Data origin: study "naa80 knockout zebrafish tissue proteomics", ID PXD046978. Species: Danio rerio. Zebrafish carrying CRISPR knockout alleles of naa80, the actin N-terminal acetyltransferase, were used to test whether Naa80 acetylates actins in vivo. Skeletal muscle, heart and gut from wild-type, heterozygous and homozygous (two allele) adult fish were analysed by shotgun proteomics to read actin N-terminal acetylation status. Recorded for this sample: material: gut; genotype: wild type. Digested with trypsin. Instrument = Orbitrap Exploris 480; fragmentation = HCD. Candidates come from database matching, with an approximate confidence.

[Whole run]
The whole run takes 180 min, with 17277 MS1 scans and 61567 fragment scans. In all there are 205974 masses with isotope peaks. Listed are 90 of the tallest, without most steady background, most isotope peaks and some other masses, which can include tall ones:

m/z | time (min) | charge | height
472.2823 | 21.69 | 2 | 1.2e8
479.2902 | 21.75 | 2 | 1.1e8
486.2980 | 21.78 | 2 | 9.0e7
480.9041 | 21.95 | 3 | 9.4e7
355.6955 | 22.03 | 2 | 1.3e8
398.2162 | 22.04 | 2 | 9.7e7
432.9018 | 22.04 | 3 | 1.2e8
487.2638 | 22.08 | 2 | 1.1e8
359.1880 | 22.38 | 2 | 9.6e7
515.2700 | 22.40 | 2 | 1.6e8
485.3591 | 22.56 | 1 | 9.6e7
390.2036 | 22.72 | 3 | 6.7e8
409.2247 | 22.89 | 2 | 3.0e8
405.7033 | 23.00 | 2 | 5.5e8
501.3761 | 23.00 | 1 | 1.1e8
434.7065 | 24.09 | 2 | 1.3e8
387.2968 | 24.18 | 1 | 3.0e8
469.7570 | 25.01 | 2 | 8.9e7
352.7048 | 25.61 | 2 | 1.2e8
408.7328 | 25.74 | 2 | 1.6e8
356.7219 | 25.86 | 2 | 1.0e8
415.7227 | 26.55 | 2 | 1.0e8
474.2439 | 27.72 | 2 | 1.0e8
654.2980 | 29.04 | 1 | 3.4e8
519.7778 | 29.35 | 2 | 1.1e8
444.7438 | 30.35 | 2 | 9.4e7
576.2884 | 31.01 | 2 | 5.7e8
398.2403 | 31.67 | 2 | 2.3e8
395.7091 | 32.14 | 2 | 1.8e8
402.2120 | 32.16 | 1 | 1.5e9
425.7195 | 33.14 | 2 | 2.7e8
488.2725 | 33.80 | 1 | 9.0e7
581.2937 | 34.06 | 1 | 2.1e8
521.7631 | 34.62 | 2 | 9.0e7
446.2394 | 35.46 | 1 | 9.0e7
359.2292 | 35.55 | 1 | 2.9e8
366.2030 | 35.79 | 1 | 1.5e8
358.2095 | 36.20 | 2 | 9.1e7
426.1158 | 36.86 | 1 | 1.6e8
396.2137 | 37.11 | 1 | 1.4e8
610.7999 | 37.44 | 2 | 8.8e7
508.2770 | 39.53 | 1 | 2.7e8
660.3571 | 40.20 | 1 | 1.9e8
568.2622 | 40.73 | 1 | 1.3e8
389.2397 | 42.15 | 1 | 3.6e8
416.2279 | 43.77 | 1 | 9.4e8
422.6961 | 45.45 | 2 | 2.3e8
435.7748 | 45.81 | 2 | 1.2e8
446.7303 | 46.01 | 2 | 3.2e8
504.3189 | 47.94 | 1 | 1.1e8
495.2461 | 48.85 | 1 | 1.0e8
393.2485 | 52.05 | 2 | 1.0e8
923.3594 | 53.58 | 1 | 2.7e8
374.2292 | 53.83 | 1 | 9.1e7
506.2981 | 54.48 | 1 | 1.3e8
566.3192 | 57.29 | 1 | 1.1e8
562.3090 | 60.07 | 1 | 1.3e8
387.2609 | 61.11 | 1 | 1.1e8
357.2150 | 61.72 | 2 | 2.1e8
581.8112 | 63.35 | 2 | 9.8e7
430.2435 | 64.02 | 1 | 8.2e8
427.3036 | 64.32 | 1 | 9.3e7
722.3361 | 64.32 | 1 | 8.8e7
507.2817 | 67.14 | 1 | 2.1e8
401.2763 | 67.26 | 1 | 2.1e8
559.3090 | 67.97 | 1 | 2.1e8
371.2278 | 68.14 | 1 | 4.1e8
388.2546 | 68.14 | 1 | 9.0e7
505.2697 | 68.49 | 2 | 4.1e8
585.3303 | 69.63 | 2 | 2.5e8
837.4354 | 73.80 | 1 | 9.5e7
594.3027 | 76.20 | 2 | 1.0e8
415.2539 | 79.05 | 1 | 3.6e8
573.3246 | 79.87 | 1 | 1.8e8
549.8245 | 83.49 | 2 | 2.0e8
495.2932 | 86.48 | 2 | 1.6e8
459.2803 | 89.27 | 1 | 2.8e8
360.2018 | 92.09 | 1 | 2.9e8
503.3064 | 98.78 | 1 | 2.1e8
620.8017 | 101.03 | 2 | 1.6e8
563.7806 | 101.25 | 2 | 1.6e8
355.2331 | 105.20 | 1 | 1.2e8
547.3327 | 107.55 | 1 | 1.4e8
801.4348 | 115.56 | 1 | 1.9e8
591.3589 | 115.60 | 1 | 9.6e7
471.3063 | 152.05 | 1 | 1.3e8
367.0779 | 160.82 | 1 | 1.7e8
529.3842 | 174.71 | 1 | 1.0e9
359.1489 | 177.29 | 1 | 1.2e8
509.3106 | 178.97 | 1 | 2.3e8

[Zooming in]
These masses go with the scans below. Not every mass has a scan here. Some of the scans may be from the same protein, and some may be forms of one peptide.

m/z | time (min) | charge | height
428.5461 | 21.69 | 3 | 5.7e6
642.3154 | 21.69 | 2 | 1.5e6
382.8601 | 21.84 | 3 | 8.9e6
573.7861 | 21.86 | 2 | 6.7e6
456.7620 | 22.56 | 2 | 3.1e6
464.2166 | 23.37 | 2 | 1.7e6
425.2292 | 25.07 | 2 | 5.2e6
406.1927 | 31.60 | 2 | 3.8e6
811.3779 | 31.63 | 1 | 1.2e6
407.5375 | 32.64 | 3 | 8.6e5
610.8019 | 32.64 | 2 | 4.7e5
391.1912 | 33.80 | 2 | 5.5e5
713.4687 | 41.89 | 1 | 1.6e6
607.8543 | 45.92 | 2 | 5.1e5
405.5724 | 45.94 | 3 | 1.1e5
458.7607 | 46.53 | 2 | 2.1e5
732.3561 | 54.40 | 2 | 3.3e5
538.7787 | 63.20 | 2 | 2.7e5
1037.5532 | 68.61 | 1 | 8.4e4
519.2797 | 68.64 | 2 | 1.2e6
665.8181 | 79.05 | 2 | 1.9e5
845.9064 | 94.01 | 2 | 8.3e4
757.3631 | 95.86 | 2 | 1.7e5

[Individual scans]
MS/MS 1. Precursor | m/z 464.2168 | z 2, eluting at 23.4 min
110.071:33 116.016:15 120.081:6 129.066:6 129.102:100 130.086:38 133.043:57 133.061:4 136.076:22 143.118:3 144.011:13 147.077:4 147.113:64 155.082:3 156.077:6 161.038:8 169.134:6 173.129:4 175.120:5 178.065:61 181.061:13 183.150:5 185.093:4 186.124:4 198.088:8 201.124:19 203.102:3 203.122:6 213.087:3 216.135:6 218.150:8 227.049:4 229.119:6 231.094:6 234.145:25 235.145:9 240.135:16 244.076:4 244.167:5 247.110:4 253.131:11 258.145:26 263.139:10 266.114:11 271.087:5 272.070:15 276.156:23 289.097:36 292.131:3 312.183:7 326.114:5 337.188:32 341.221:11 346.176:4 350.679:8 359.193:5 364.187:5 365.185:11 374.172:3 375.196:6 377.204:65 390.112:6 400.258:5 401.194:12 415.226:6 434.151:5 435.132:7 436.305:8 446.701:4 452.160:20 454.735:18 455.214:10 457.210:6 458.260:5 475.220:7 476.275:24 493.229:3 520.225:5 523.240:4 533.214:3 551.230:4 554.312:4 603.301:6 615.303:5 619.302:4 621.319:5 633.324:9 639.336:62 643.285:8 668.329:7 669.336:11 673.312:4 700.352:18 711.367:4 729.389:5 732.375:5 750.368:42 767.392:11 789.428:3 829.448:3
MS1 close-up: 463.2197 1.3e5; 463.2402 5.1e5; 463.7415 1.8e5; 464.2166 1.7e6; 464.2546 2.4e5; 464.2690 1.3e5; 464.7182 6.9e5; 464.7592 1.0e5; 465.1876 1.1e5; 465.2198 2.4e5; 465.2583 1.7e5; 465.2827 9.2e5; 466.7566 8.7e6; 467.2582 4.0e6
Peaks accounted for:
ion	m/z
y1-H2O	129.102
y3	377.204
y1	147.113
y5	639.336
a1	133.043
y6-NH3	750.368
y1-NH3	130.086
b2	289.097
y2-H2O	258.145
y4	476.275
y2	276.156
imm. Y	136.076
b3	452.160
int. VT	201.124
b2-NH3	272.070
y6	767.392
prec-H2O^2+	455.214
int. YV	263.139
int. YV-CO	235.145
b3-NH3	435.132
y6-H2O^2+	375.196
y3-H2O	359.193
y4-H2O	458.260
b2-H2O	271.087
b3-H2O	434.151
int. YVT	364.187
y5-H2O	621.319
int. YVT-H2O	346.176
int. VT-CO	173.129
b4	551.230
int. QY	292.131
int. YVTE	493.229
b4-H2O	533.214
Top candidate: C(+57.02)QYVTEK
How sure: 99%
Source protein: Fructose-bisphosphate aldolase (aldoaa, Q803Q7)

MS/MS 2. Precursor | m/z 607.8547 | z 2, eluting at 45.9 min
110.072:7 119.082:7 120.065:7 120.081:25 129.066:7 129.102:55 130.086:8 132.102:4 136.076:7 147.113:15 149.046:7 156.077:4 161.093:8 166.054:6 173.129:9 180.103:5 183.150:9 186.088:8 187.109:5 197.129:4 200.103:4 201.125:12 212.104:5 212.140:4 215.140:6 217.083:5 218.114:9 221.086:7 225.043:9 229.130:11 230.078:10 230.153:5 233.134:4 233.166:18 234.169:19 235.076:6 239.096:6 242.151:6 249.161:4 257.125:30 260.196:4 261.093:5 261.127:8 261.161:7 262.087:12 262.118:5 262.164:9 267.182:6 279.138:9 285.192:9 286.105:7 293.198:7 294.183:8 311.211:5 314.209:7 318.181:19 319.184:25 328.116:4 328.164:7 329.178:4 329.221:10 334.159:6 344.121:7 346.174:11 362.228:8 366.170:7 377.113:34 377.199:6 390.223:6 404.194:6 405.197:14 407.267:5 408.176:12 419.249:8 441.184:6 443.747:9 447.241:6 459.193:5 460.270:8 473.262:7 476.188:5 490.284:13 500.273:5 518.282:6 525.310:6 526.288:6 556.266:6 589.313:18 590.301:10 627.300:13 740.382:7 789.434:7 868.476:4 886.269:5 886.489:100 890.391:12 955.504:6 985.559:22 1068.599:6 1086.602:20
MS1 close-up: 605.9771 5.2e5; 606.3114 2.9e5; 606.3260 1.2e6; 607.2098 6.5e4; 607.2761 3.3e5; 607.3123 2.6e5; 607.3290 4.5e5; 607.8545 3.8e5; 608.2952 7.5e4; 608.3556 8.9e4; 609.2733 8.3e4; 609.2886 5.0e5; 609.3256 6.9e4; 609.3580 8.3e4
Peaks accounted for:
ion	m/z
y8	886.489
y1-H2O	129.102
y9	985.559
y10	1086.602
y5	589.313
y1	147.113
int. PSLEEA	627.300
b3	329.221
y8^2+	443.747
y4	460.270
y1-NH3	130.086
y3-NH3	314.209
y7	789.434
b9	955.504
b10	1068.599
b10-NH3^2+	526.288
b2	230.153
b3-H2O	311.211
b2-H2O	212.140
y8-H2O	868.476
y2	260.196
Top candidate: KTVPSLEEALK
How sure: 99%
Source protein: Prostaglandin reductase 1 (ptgr1.1, Q5PRB9)

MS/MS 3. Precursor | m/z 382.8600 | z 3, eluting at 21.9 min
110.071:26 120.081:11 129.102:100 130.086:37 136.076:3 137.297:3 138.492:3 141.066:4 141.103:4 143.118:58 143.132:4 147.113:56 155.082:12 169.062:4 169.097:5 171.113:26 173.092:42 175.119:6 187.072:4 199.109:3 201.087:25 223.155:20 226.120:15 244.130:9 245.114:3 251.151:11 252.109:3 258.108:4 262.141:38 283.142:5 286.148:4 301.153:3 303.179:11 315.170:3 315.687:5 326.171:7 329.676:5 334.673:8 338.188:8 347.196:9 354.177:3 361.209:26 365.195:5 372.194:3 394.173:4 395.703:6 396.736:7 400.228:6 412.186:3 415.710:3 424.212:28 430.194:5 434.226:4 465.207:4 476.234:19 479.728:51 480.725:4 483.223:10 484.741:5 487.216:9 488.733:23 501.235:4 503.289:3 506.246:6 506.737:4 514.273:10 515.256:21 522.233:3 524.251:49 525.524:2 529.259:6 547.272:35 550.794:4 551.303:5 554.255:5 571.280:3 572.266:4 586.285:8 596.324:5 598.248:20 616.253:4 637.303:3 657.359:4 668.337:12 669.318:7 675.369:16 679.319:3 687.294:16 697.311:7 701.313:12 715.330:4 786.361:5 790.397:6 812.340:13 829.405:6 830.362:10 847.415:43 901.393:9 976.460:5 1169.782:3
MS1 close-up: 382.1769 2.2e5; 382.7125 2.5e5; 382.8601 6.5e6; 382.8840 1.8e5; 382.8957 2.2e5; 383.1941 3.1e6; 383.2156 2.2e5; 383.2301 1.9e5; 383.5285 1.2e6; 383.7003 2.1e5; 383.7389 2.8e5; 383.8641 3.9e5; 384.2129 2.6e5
Peaks accounted for:
ion	m/z
y1-H2O	129.102
a2	143.118
y1	147.113
y9-H2O^2+	479.728
y10^2+	524.251
y8	847.415
int. AE-CO	173.092
y2	262.141
y1-NH3	130.086
y5	547.272
y8^2+	424.212
y3	361.209
b2	171.113
int. AE	201.087
y9^2+	488.733
y4	476.234
y6	675.369
y2-H2O	244.130
y6^2+	338.188
y5-H2O	529.259
y7	790.397
y7^2+	395.703
y8-H2O	829.405
int. EGDK	430.194
y8^3+	283.142
b8	786.361
y9	976.460
y6-NH3^2+	329.676
y6-H2O	657.359
int. EG	187.072
int. AEG	258.108
int. EG-H2O	169.062
y2-NH3	245.114
int. GDK	301.153
Top candidate: VAEGDKADVDK
How sure: 99%
Source protein: aldehyde dehydrogenase (NAD(+)) (aldh2.1, Q7SXU3)

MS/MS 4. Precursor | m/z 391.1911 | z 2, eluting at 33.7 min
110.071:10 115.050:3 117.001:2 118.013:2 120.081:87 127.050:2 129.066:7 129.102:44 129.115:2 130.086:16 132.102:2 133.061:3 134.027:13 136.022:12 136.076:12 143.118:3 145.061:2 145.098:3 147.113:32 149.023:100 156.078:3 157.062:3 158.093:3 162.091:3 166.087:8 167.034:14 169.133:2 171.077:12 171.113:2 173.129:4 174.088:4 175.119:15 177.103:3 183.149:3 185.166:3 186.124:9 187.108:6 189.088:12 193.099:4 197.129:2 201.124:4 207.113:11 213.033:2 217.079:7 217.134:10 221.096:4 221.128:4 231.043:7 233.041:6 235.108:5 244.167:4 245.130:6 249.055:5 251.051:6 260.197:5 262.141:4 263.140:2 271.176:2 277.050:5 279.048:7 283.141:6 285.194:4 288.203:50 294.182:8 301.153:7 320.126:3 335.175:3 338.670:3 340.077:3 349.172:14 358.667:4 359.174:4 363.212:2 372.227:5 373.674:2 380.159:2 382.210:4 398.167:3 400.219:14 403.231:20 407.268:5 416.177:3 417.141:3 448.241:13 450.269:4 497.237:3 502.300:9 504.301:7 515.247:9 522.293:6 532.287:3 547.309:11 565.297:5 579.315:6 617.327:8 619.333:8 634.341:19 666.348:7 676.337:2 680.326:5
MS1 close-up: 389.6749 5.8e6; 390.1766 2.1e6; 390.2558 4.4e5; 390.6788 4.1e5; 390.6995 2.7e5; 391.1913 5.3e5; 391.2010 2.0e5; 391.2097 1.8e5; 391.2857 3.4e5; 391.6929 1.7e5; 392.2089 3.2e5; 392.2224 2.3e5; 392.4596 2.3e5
Peaks accounted for:
ion	m/z
imm. F	120.081
a2	189.088
y1	166.087
b2	217.079
y6	680.326
y5	565.297
y4	450.269
Top candidate: TDDGKVF
How sure: 35%
Source protein: Fructose-bisphosphate aldolase (aldoaa, Q803Q7), if the peptide is right

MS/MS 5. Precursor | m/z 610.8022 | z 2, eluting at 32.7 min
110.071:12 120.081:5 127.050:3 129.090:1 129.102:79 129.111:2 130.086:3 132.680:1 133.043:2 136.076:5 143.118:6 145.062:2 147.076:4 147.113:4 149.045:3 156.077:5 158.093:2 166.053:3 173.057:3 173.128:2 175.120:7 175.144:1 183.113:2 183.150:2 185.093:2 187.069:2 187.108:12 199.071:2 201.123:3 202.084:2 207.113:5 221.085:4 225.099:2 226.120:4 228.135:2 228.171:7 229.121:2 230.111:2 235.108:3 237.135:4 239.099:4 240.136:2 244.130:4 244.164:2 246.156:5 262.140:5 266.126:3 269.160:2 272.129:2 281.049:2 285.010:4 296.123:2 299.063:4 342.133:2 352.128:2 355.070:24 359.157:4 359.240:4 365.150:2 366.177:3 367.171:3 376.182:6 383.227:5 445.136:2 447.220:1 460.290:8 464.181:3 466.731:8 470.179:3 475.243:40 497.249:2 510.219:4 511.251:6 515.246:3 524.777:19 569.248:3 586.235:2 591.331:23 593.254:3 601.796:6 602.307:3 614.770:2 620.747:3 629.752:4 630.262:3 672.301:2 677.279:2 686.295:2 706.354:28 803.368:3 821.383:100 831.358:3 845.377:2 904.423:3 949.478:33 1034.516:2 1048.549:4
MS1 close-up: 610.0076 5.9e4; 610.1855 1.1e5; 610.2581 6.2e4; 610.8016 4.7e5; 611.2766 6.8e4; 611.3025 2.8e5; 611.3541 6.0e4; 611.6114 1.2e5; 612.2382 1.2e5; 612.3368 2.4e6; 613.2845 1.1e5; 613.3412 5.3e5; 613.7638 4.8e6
Peaks accounted for:
ion	m/z
y7	821.383
y8^2+	475.243
y8	949.478
y6	706.354
y5	591.331
y9^2+	524.777
y8-NH3^2+	466.731
y4	460.290
y1	175.120
int. VK	228.171
prec-H2O^2+	601.796
y2	246.156
int. KDD	359.157
y9	1048.549
a3	244.130
y3	359.240
b2	173.057
b5	515.246
y7-H2O	803.368
b3	272.129
y1-NH3	158.093
a2	145.062
Top candidate: GDVKDDMTIAR
How sure: 99%
Source protein: aldehyde dehydrogenase (NAD(+)) (aldh2.1, Q7SXU3)

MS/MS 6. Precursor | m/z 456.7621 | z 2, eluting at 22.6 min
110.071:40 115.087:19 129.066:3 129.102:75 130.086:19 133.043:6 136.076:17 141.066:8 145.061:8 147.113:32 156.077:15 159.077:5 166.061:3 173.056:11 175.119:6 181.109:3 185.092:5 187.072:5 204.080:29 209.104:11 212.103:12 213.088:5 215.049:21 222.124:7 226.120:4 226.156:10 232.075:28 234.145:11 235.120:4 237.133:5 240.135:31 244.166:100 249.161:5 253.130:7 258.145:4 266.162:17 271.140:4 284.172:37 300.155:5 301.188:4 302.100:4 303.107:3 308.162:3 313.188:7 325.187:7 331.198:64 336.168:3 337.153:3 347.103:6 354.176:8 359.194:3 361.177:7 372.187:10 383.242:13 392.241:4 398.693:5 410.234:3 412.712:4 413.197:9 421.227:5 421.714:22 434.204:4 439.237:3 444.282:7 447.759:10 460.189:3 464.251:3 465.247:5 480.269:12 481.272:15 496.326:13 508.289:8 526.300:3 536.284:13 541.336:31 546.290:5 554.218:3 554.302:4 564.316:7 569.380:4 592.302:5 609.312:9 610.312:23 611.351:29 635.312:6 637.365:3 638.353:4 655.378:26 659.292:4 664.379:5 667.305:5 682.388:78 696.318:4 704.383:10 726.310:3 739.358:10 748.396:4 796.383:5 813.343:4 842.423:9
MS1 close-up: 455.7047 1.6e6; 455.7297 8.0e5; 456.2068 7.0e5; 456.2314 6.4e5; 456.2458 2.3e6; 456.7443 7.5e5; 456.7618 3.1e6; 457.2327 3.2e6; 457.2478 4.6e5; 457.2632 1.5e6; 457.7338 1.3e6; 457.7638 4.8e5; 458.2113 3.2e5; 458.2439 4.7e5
Peaks accounted for:
ion	m/z
y1-H2O	129.102
y3	331.198
y1	147.113
y5	541.336
b2-H2O	240.135
y6	655.378
y1-NH3	130.086
y2	234.145
b3	372.187
prec-H2O^2+	447.759
b3-H2O	354.176
y4	444.282
b5-H2O	564.316
int. NPL	325.187
y3-H2O	313.188
b2	258.145
b7-H2O	748.396
y6-NH3	638.353
y7^2+	392.241
b4-H2O^2+	226.120
y6-H2O	637.365
Top candidate: EKNPLPSK
How sure: 99%
Source protein: Thymosin beta (tmsb4x, Q45QT2)

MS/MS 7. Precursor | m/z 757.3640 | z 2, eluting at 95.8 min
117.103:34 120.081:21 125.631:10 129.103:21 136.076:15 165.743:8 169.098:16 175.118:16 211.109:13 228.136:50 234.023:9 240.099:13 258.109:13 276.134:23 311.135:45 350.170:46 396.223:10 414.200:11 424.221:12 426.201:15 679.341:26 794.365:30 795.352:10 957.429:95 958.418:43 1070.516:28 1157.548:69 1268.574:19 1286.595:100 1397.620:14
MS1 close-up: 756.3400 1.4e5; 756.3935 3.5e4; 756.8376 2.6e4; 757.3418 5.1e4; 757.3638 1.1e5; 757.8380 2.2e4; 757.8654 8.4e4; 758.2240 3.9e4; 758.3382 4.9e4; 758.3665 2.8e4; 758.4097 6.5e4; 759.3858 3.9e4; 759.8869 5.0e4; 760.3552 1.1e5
Peaks accounted for:
ion	m/z
y10	1286.595
y7	957.429
y9	1157.548
b2	228.136
y6	794.365
y8	1070.516
y5	679.341
imm. F	120.081
y10-H2O	1268.574
y1	175.118
imm. Y	136.076
b4-H2O	426.201
y11-NH3	1397.620
b2-NH3	211.109
int. QE-H2O	240.099
int. QE	258.109
Top candidate: VQESIYDEFVER
How sure: 99%
Source protein: aldehyde dehydrogenase (NAD(+)) (aldh2.1, Q7SXU3)

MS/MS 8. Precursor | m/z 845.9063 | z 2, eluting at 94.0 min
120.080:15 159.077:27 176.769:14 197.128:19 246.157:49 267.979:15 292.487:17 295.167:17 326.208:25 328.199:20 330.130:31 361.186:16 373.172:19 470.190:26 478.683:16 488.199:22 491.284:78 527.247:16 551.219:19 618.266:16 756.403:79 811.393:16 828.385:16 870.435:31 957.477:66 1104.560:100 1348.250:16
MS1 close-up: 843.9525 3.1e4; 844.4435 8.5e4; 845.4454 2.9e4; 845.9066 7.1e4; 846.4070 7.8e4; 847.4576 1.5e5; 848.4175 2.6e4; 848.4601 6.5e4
Peaks accounted for:
ion	m/z
y10	1104.560
y7	756.403
y9	957.477
y2	246.157
int. VDD	330.130
y8	870.435
b2	159.077
b5-H2O	470.190
b5	488.199
b4	373.172
y3	361.186
imm. F	120.080
Top candidate: SAVDDVFSNPANIDAR
How sure: 99%
Source protein: Phosphatase, orphan 2 (phospho2, A9JRB9)

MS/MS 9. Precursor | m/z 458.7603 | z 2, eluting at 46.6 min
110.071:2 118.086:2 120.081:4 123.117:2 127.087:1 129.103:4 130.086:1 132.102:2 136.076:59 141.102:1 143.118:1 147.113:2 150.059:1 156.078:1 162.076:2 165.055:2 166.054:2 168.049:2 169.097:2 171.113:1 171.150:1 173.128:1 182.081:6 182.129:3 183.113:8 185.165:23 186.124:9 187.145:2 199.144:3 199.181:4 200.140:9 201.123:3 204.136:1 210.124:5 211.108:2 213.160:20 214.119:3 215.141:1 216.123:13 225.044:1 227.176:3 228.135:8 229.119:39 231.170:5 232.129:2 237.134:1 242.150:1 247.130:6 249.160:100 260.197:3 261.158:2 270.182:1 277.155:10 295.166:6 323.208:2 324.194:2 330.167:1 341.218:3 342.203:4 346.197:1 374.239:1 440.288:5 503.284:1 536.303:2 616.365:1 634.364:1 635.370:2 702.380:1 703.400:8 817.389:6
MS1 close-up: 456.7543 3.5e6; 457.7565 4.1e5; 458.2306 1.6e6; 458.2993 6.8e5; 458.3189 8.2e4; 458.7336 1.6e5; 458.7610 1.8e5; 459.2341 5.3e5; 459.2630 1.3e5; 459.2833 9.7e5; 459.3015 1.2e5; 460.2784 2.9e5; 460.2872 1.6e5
Peaks accounted for:
ion	m/z
a2	186.124
y7	703.400
y1-H2O	129.103
b2	214.119
y1	147.113
y3	261.158
y1-NH3	130.086
y4	374.239
y2	204.136
y5	503.284
y6	616.365
Top candidate: NVSLELGGK
How sure: 90%
Source protein: aldehyde dehydrogenase (NAD(+)) (aldh2.1, Q7SXU3)

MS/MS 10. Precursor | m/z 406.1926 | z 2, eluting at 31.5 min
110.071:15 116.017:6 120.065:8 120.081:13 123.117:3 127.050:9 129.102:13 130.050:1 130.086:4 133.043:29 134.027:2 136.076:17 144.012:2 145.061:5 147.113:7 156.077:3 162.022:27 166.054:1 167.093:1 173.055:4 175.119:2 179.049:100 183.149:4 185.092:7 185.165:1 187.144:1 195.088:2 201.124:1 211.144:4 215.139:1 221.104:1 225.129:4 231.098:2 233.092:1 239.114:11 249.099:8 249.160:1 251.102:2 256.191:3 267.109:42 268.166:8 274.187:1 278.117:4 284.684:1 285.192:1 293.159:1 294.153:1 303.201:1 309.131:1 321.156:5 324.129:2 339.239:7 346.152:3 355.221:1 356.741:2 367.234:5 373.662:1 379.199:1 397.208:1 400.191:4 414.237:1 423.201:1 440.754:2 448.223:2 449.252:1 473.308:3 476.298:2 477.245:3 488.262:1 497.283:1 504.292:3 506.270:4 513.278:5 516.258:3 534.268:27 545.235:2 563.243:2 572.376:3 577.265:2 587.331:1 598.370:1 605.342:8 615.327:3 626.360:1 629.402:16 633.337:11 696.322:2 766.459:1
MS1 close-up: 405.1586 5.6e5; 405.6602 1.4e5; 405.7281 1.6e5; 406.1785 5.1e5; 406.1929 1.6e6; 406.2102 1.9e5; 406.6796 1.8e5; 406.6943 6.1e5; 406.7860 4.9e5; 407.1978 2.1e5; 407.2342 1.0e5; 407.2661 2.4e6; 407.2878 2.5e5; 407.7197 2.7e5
Peaks accounted for:
ion	m/z
y1	179.049
b2	267.109
imm. C(cam)	133.043
b5	534.268
imm. H	110.071
b6	633.337
a2	239.114
int. PIG	268.166
a6	605.342
b2-H2O	249.099
int. PIGV	367.234
int. PI	211.144
int. PI-CO	183.149
a5	506.270
y2	278.117
b5-H2O	516.258
b6-H2O	615.327
b3-H2O	346.152
b4	477.245
y4	448.223
int. EPIG	397.208
a4	449.252
Top candidate: HEPIGVC(+57.02)
How sure: 95%
Source protein: aldehyde dehydrogenase (NAD(+)) (aldh2.1, Q7SXU3)

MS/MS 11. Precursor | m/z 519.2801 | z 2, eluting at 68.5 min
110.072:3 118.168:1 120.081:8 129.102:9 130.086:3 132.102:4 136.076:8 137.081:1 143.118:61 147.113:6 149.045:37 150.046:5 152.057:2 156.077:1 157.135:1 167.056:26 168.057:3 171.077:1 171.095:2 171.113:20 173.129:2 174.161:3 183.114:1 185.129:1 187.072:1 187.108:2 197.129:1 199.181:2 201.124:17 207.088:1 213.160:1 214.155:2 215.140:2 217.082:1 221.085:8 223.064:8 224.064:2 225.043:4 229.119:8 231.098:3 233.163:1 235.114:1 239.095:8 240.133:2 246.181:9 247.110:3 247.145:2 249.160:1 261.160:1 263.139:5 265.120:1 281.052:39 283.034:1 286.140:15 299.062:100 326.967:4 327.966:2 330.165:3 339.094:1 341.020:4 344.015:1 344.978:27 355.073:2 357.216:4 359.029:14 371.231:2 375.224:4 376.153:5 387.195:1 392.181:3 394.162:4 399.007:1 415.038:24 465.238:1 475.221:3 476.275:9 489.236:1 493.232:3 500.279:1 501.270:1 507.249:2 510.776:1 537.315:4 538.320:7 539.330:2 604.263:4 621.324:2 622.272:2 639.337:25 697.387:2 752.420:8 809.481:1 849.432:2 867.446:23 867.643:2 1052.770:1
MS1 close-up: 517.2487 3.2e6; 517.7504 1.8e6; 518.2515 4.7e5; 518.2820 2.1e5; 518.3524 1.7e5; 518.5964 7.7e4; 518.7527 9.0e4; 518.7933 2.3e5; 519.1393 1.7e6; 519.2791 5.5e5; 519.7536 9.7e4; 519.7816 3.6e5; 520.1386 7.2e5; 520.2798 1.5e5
Peaks accounted for:
ion	m/z
a2	143.118
y5	639.337
y7	867.446
b2	171.113
b3	286.140
y4	476.275
y2	246.181
y1-H2O	129.102
y6	752.420
imm. Y	136.076
y1	147.113
int. YTE-H2O	376.153
int. YTE	394.162
y3	375.224
y3-H2O	357.216
y1-NH3	130.086
int. DIY	392.181
int. DIYT	493.232
int. TEV	330.165
y7-H2O	849.432
y5-H2O	621.324
int. IYTE	507.249
imm. Y isotope	137.081
Top candidate: GLDIYTEVK
How sure: 99%
Source protein: aldehyde dehydrogenase (NAD(+)) (aldh2.1, Q7SXU3)

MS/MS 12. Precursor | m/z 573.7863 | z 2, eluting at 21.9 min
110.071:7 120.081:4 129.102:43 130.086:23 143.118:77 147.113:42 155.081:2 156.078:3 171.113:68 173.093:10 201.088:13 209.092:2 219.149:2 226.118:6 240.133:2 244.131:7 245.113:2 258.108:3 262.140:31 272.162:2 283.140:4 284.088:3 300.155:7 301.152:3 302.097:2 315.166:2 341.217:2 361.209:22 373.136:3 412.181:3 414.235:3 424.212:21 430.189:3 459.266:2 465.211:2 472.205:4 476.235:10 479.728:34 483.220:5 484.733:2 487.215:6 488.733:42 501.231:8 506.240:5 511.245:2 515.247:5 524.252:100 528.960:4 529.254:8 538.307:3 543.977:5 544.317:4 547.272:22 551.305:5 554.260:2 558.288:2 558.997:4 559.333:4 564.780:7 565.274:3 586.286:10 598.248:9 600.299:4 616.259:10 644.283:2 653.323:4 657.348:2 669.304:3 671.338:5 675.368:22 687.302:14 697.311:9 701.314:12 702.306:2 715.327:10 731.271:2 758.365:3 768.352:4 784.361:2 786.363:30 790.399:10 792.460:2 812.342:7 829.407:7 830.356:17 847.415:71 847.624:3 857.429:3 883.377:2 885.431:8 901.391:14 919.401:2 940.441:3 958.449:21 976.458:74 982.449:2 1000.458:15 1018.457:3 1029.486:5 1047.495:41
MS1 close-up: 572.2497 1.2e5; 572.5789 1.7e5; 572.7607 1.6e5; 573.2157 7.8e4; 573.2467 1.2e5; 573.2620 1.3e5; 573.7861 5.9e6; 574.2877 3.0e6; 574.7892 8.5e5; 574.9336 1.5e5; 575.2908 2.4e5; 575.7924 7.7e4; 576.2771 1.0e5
The same neutral mass as scan 3, in a different charge state and at about the same time. Shared peaks include scan 3's y5, y6, y7, y8, y8^2+, y9, y9^2+ and y10^2+.
Peaks accounted for:
ion	m/z
y10^2+	524.252
a2	143.118
y9	976.458
y8	847.415
b2	171.113
y1-H2O	129.102
y1	147.113
y9^2+	488.733
y10	1047.495
y9-H2O^2+	479.728
y2	262.140
b8	786.363
y1-NH3	130.086
y3	361.209
y5	547.272
y6	675.368
y9-H2O	958.449
y8^2+	424.212
b10	1000.458
int. AE	201.088
y7	790.399
int. AE-CO	173.093
y4	476.235
b9	885.431
prec-H2O^2+	564.780
y8-H2O	829.407
b3	300.155
y2-H2O	244.131
y10-H2O	1029.486
b7	671.338
y10-H2O^2+	515.247
b7-H2O	653.323
b8-H2O	768.352
b6	600.299
b5	472.205
int. AEGD	373.136
prec-NH3^2+	565.274
int. GDK	301.152
int. KADV	414.235
int. AEG	258.108
int. EGD-H2O	284.088
a8	758.365
y2-NH3	245.113
b10-H2O	982.449
a3	272.162
int. EGD	302.097
int. DKA	315.166
Top candidate: VAEGDKADVDK
How sure: 99%
Source protein: aldehyde dehydrogenase (NAD(+)) (aldh2.1, Q7SXU3)

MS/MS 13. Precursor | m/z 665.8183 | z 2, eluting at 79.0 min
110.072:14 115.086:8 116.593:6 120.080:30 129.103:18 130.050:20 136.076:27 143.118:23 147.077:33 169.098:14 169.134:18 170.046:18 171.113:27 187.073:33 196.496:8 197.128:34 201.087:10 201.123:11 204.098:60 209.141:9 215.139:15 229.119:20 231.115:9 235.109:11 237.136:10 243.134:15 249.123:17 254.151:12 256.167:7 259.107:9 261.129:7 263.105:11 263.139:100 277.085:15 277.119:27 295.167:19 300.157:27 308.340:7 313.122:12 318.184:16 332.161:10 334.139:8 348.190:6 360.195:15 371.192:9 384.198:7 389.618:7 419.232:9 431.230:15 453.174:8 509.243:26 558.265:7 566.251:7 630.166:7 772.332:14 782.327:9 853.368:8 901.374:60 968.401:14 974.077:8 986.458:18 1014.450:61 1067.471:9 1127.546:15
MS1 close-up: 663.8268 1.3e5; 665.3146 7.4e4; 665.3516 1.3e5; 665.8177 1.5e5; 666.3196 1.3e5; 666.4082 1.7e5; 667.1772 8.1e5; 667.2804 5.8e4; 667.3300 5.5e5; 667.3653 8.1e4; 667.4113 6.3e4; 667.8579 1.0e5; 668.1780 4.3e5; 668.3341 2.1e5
Peaks accounted for:
ion	m/z
b9	1014.450
y2	204.098
b8	901.374
y2-NH3	187.073
y1	147.077
imm. F	120.080
y3-NH3	300.157
y1-NH3	130.050
a9	986.458
b10	1127.546
imm. H	110.072
b7	772.332
b2	237.136
a2	209.141
int. FGE	334.139
b3	384.198
Top candidate: HVFGESDELIGQ
How sure: 99%
Source protein: Triosephosphate isomerase B (tpi1b, Q90XG0) (or a close relative)

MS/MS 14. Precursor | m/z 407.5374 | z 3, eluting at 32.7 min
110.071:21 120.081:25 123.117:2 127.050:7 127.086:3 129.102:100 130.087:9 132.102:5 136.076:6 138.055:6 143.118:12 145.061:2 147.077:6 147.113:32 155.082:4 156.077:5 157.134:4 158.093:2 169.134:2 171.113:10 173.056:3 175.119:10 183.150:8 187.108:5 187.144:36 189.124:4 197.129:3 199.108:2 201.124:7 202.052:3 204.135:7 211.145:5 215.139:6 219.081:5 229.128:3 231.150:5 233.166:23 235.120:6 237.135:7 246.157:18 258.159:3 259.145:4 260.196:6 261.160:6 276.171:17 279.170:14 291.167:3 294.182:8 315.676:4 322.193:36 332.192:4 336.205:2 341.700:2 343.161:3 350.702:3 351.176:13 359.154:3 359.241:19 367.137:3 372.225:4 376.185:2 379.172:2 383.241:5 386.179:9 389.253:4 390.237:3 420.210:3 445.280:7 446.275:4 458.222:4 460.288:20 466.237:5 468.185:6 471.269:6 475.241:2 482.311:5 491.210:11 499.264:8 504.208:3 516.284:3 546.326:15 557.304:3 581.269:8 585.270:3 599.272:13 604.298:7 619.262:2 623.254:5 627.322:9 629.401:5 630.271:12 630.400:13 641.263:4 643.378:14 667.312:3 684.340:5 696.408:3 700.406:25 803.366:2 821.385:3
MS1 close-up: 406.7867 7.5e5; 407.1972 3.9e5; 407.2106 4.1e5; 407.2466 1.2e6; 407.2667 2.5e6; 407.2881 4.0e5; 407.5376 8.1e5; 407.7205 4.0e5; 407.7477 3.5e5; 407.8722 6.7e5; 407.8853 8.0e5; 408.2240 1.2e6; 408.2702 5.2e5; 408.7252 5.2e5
Same neutral mass as scan 5, in a different charge state and at about the same time. Recurring here: scan 5's b2, y1, y2, y3, y4, y7 and y8^2+.
Peaks accounted for:
ion	m/z
y4	460.288
y3	359.241
y2	246.157
b6	630.271
y1	175.119
y8-H2O^2+	466.237
y7	821.385
y2-NH3	229.128
b2	173.056
y7-H2O	803.366
y1-NH3	158.093
a2	145.061
y8^2+	475.241
Top candidate: GDVKDDMTIAR
How sure: 90%
Source protein: aldehyde dehydrogenase (NAD(+)) (aldh2.1, Q7SXU3)

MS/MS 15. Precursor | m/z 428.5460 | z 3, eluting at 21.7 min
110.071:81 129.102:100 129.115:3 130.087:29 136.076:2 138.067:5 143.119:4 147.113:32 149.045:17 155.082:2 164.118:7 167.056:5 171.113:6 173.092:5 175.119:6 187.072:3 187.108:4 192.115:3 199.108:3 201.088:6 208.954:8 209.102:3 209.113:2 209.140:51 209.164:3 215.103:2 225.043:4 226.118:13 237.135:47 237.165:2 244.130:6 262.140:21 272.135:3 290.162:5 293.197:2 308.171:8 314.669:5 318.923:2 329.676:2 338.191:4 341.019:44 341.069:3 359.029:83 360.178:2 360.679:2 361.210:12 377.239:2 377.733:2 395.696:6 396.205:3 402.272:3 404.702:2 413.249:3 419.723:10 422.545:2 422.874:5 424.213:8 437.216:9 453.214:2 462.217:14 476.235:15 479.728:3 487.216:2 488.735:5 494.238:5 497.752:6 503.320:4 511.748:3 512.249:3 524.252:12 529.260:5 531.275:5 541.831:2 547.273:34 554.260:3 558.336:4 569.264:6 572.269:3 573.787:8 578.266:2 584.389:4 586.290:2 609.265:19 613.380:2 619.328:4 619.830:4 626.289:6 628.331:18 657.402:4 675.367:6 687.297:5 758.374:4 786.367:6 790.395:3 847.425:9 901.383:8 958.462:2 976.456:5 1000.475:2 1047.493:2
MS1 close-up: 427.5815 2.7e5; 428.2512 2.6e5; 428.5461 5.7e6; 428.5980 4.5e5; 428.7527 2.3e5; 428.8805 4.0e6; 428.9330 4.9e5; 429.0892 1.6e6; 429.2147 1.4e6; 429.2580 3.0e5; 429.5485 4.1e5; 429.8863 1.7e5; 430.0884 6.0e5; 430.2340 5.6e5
Relative to scan 3, the neutral mass is about 137.06 Da heavier. Recurring here: scan 3's y6^2+, y7, y7^2+, y8, y8^2+, y9, y9^2+ and y10^2+. Moved by the same mass: scan 3's b2 to 308.171 (b3 here).
Peaks accounted for:
ion	m/z
y1-H2O	129.102
imm. H	110.071
a2	209.140
b2	237.135
y5	547.273
y1	147.113
y1-NH3	130.087
y2	262.140
b6	609.265
y4	476.235
b9^2+	462.217
y3	361.210
y10^2+	524.252
y8	847.425
b4	437.216
y11^2+	573.787
y8^2+	424.213
b3	308.171
b11^2+	569.264
y7^2+	395.696
y6	675.367
int. VA	171.113
int. AE	201.088
y2-H2O	244.130
b3-H2O	290.162
y9^2+	488.735
prec-NH3^3+	422.874
y5-H2O	529.260
int. AE-CO	173.092
b5	494.238
y9	976.456
y6^2+	338.191
int. VA-CO	143.119
int. DV-CO	187.108
y9-H2O^2+	479.728
b10^2+ isotope	512.249
b10^2+	511.748
int. EG	187.072
y7	790.395
y6-NH3^2+	329.676
prec-H2O^3+	422.545
b8^2+	404.702
b9-H2O^2+	453.214
int. DV	215.103
b7-H2O^2+	360.178
y10	1047.493
y9-H2O	958.462
Top candidate: HVAEGDKADVDK
How sure: 99%
Source protein: aldehyde dehydrogenase (NAD(+)) (aldh2.1, Q7SXU3)

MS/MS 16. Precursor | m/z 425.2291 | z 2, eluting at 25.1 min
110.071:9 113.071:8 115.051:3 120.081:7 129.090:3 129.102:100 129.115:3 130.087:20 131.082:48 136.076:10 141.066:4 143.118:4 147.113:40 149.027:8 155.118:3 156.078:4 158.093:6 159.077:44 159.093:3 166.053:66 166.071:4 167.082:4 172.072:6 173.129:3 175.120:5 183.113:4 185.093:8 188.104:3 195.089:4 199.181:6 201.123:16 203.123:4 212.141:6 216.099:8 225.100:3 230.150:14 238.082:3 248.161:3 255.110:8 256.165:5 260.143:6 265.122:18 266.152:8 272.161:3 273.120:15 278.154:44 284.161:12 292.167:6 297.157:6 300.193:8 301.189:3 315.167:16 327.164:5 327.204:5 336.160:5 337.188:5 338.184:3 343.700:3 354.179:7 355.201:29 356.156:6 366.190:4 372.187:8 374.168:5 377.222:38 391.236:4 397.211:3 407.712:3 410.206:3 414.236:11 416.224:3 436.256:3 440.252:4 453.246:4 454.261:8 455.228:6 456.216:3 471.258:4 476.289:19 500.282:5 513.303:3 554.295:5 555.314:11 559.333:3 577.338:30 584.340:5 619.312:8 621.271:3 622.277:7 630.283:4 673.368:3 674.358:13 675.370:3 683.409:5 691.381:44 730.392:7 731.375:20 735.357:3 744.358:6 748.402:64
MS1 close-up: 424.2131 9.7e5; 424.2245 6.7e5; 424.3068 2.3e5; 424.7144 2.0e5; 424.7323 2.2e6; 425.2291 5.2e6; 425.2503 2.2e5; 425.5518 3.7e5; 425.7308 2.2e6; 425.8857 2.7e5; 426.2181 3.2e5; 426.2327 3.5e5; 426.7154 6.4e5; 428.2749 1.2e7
Peaks accounted for:
ion	m/z
y1-H2O	129.102
y7	748.402
a2	131.082
y6	691.381
y2	278.154
b2	159.077
y1	147.113
y3	377.222
y5	577.338
y1-NH3	130.087
y7-NH3	731.375
y4	476.289
int. TV	201.123
int. NTV	315.167
b3	273.120
y6-NH3	674.358
int. NTVV	414.236
b3-H2O	255.110
int. GNTV	372.187
int. NT	216.099
int. TVV	300.193
y7-H2O	730.392
b5-H2O	455.228
int. NTV-H2O	297.157
int. GN	172.072
y2-H2O	260.143
b4-H2O	356.156
y6-H2O^2+	337.188
b4	374.168
b6-H2O	554.295
int. TV-H2O	183.113
y7-NH3^2+	366.190
b2-H2O	141.066
int. TV-CO	173.129
y5-H2O	559.333
int. NT-CO	188.104
prec-H2O^2+	416.224
y6-H2O	673.368
Top candidate: TGNTVVMK
How sure: 99%
Source protein: aldehyde dehydrogenase (NAD(+)) (aldh2.1, Q7SXU3)

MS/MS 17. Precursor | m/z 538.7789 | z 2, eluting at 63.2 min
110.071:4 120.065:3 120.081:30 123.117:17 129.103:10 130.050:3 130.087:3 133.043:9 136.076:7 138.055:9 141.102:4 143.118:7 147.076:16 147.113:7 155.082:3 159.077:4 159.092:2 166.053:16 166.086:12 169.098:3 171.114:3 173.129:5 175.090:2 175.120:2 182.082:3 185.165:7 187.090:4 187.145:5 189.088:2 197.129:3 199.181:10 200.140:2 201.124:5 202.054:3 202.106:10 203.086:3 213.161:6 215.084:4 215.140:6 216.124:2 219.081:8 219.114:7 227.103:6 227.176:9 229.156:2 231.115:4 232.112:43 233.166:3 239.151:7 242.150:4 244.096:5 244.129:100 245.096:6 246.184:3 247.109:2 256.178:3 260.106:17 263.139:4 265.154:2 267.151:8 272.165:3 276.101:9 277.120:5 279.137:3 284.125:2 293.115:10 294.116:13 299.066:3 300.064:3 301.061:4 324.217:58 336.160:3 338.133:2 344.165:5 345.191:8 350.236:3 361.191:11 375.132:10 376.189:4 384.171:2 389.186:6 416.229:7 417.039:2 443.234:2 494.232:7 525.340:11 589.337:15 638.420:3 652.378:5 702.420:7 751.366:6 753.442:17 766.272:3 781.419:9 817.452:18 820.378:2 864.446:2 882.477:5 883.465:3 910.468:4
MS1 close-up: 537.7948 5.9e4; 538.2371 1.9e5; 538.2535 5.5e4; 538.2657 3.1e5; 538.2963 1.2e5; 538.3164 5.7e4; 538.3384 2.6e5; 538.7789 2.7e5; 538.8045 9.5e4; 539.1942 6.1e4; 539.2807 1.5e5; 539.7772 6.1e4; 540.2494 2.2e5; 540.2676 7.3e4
Peaks accounted for:
ion	m/z
a2	232.112
y7	817.452
b2	260.106
y5	589.337
y5-CH4SO	525.340
b3	375.132
y1-H2O	129.103
a1	133.043
y1	147.113
y6	702.420
y6-CH4SO	638.420
y1-NH3	130.087
y2	246.184
y2-NH3	229.156
Top candidate: C(+57.02)VDLPM(+15.99)VVK
How sure: 65%
Source protein: aldehyde dehydrogenase (NAD(+)) (aldh2.1, Q7SXU3), if the peptide is right

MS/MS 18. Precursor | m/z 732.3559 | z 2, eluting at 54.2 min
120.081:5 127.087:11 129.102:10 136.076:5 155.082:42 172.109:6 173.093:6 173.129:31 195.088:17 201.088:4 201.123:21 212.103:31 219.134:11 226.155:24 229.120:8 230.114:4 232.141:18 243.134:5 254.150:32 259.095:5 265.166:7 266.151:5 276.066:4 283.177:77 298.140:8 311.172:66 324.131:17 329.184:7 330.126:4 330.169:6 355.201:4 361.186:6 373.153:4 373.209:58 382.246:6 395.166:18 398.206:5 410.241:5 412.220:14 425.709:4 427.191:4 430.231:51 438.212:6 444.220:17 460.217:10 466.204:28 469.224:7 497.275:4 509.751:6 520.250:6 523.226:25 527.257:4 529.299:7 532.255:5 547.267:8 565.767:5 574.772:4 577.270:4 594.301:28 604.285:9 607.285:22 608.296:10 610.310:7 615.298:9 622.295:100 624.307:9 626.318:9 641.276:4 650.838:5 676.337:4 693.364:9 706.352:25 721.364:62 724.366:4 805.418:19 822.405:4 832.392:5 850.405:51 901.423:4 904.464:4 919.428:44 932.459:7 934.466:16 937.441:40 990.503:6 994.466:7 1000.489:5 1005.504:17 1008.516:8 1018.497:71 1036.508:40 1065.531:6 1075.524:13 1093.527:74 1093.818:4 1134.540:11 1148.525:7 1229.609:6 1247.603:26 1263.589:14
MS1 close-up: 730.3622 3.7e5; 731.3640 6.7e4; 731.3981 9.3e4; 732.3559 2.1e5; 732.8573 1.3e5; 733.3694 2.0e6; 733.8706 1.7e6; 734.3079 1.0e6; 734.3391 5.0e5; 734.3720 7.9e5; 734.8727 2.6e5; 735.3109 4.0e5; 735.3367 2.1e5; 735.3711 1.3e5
Peaks accounted for:
ion	m/z
a2	173.129
y6	706.352
y5	607.285
b2	201.123
y7	805.418
y2	232.141
y4	444.220
y9	1005.504
y8	934.466
y11	1263.589
y10	1134.540
b3	330.169
imm. Y	136.076
y4-NH3	427.191
b6-H2O	641.276
Top candidate: TVEEAEVVYPDGR
How sure: 90%
Source protein: Phenylalanine--tRNA ligase beta subunit (farsb, Q5RKM6)

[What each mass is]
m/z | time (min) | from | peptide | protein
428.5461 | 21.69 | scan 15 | HVAEGDKADVDK | aldh2.1
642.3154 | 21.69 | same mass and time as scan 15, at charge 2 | HVAEGDKADVDK | aldh2.1
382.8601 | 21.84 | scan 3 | VAEGDKADVDK | aldh2.1
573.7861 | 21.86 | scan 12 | VAEGDKADVDK | aldh2.1
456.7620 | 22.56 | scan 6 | EKNPLPSK | tmsb4x
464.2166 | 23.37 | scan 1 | C(+57.02)QYVTEK | aldoaa
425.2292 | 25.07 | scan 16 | TGNTVVMK | aldh2.1
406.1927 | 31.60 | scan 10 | HEPIGVC(+57.02) | aldh2.1
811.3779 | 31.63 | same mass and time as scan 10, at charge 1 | HEPIGVC(+57.02) | aldh2.1
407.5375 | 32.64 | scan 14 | GDVKDDMTIAR | aldh2.1
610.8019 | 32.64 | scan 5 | GDVKDDMTIAR | aldh2.1
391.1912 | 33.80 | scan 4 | TDDGKVF (only a guess) | aldoaa, if the peptide is right
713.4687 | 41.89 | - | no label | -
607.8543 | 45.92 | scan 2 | KTVPSLEEALK | ptgr1.1
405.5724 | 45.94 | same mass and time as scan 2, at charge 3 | KTVPSLEEALK | ptgr1.1
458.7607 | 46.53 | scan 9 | NVSLELGGK | aldh2.1
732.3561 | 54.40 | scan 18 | TVEEAEVVYPDGR | farsb
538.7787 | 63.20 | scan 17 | C(+57.02)VDLPM(+15.99)VVK (uncertain) | aldh2.1, if the peptide is right
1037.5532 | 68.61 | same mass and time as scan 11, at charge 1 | GLDIYTEVK | aldh2.1
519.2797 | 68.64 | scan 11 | GLDIYTEVK | aldh2.1
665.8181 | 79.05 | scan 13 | HVFGESDELIGQ | tpi1b (or a close relative)
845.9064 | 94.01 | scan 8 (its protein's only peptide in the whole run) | SAVDDVFSNPANIDAR | phospho2 (rests on one peptide)
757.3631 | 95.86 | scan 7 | VQESIYDEFVER | aldh2.1

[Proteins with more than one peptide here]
- Scans 3, 5, 7, 9, 10, 11, 12, 14, 15 and 16: 8 peptides of aldehyde dehydrogenase (NAD(+)) (aldh2.1, Q7SXU3). These scans cover residues 66-77, 172-178, 201-208, 280-288, 326-337, 403-413 and 497-505 of its 516 residues. Scan 17 may belong here too.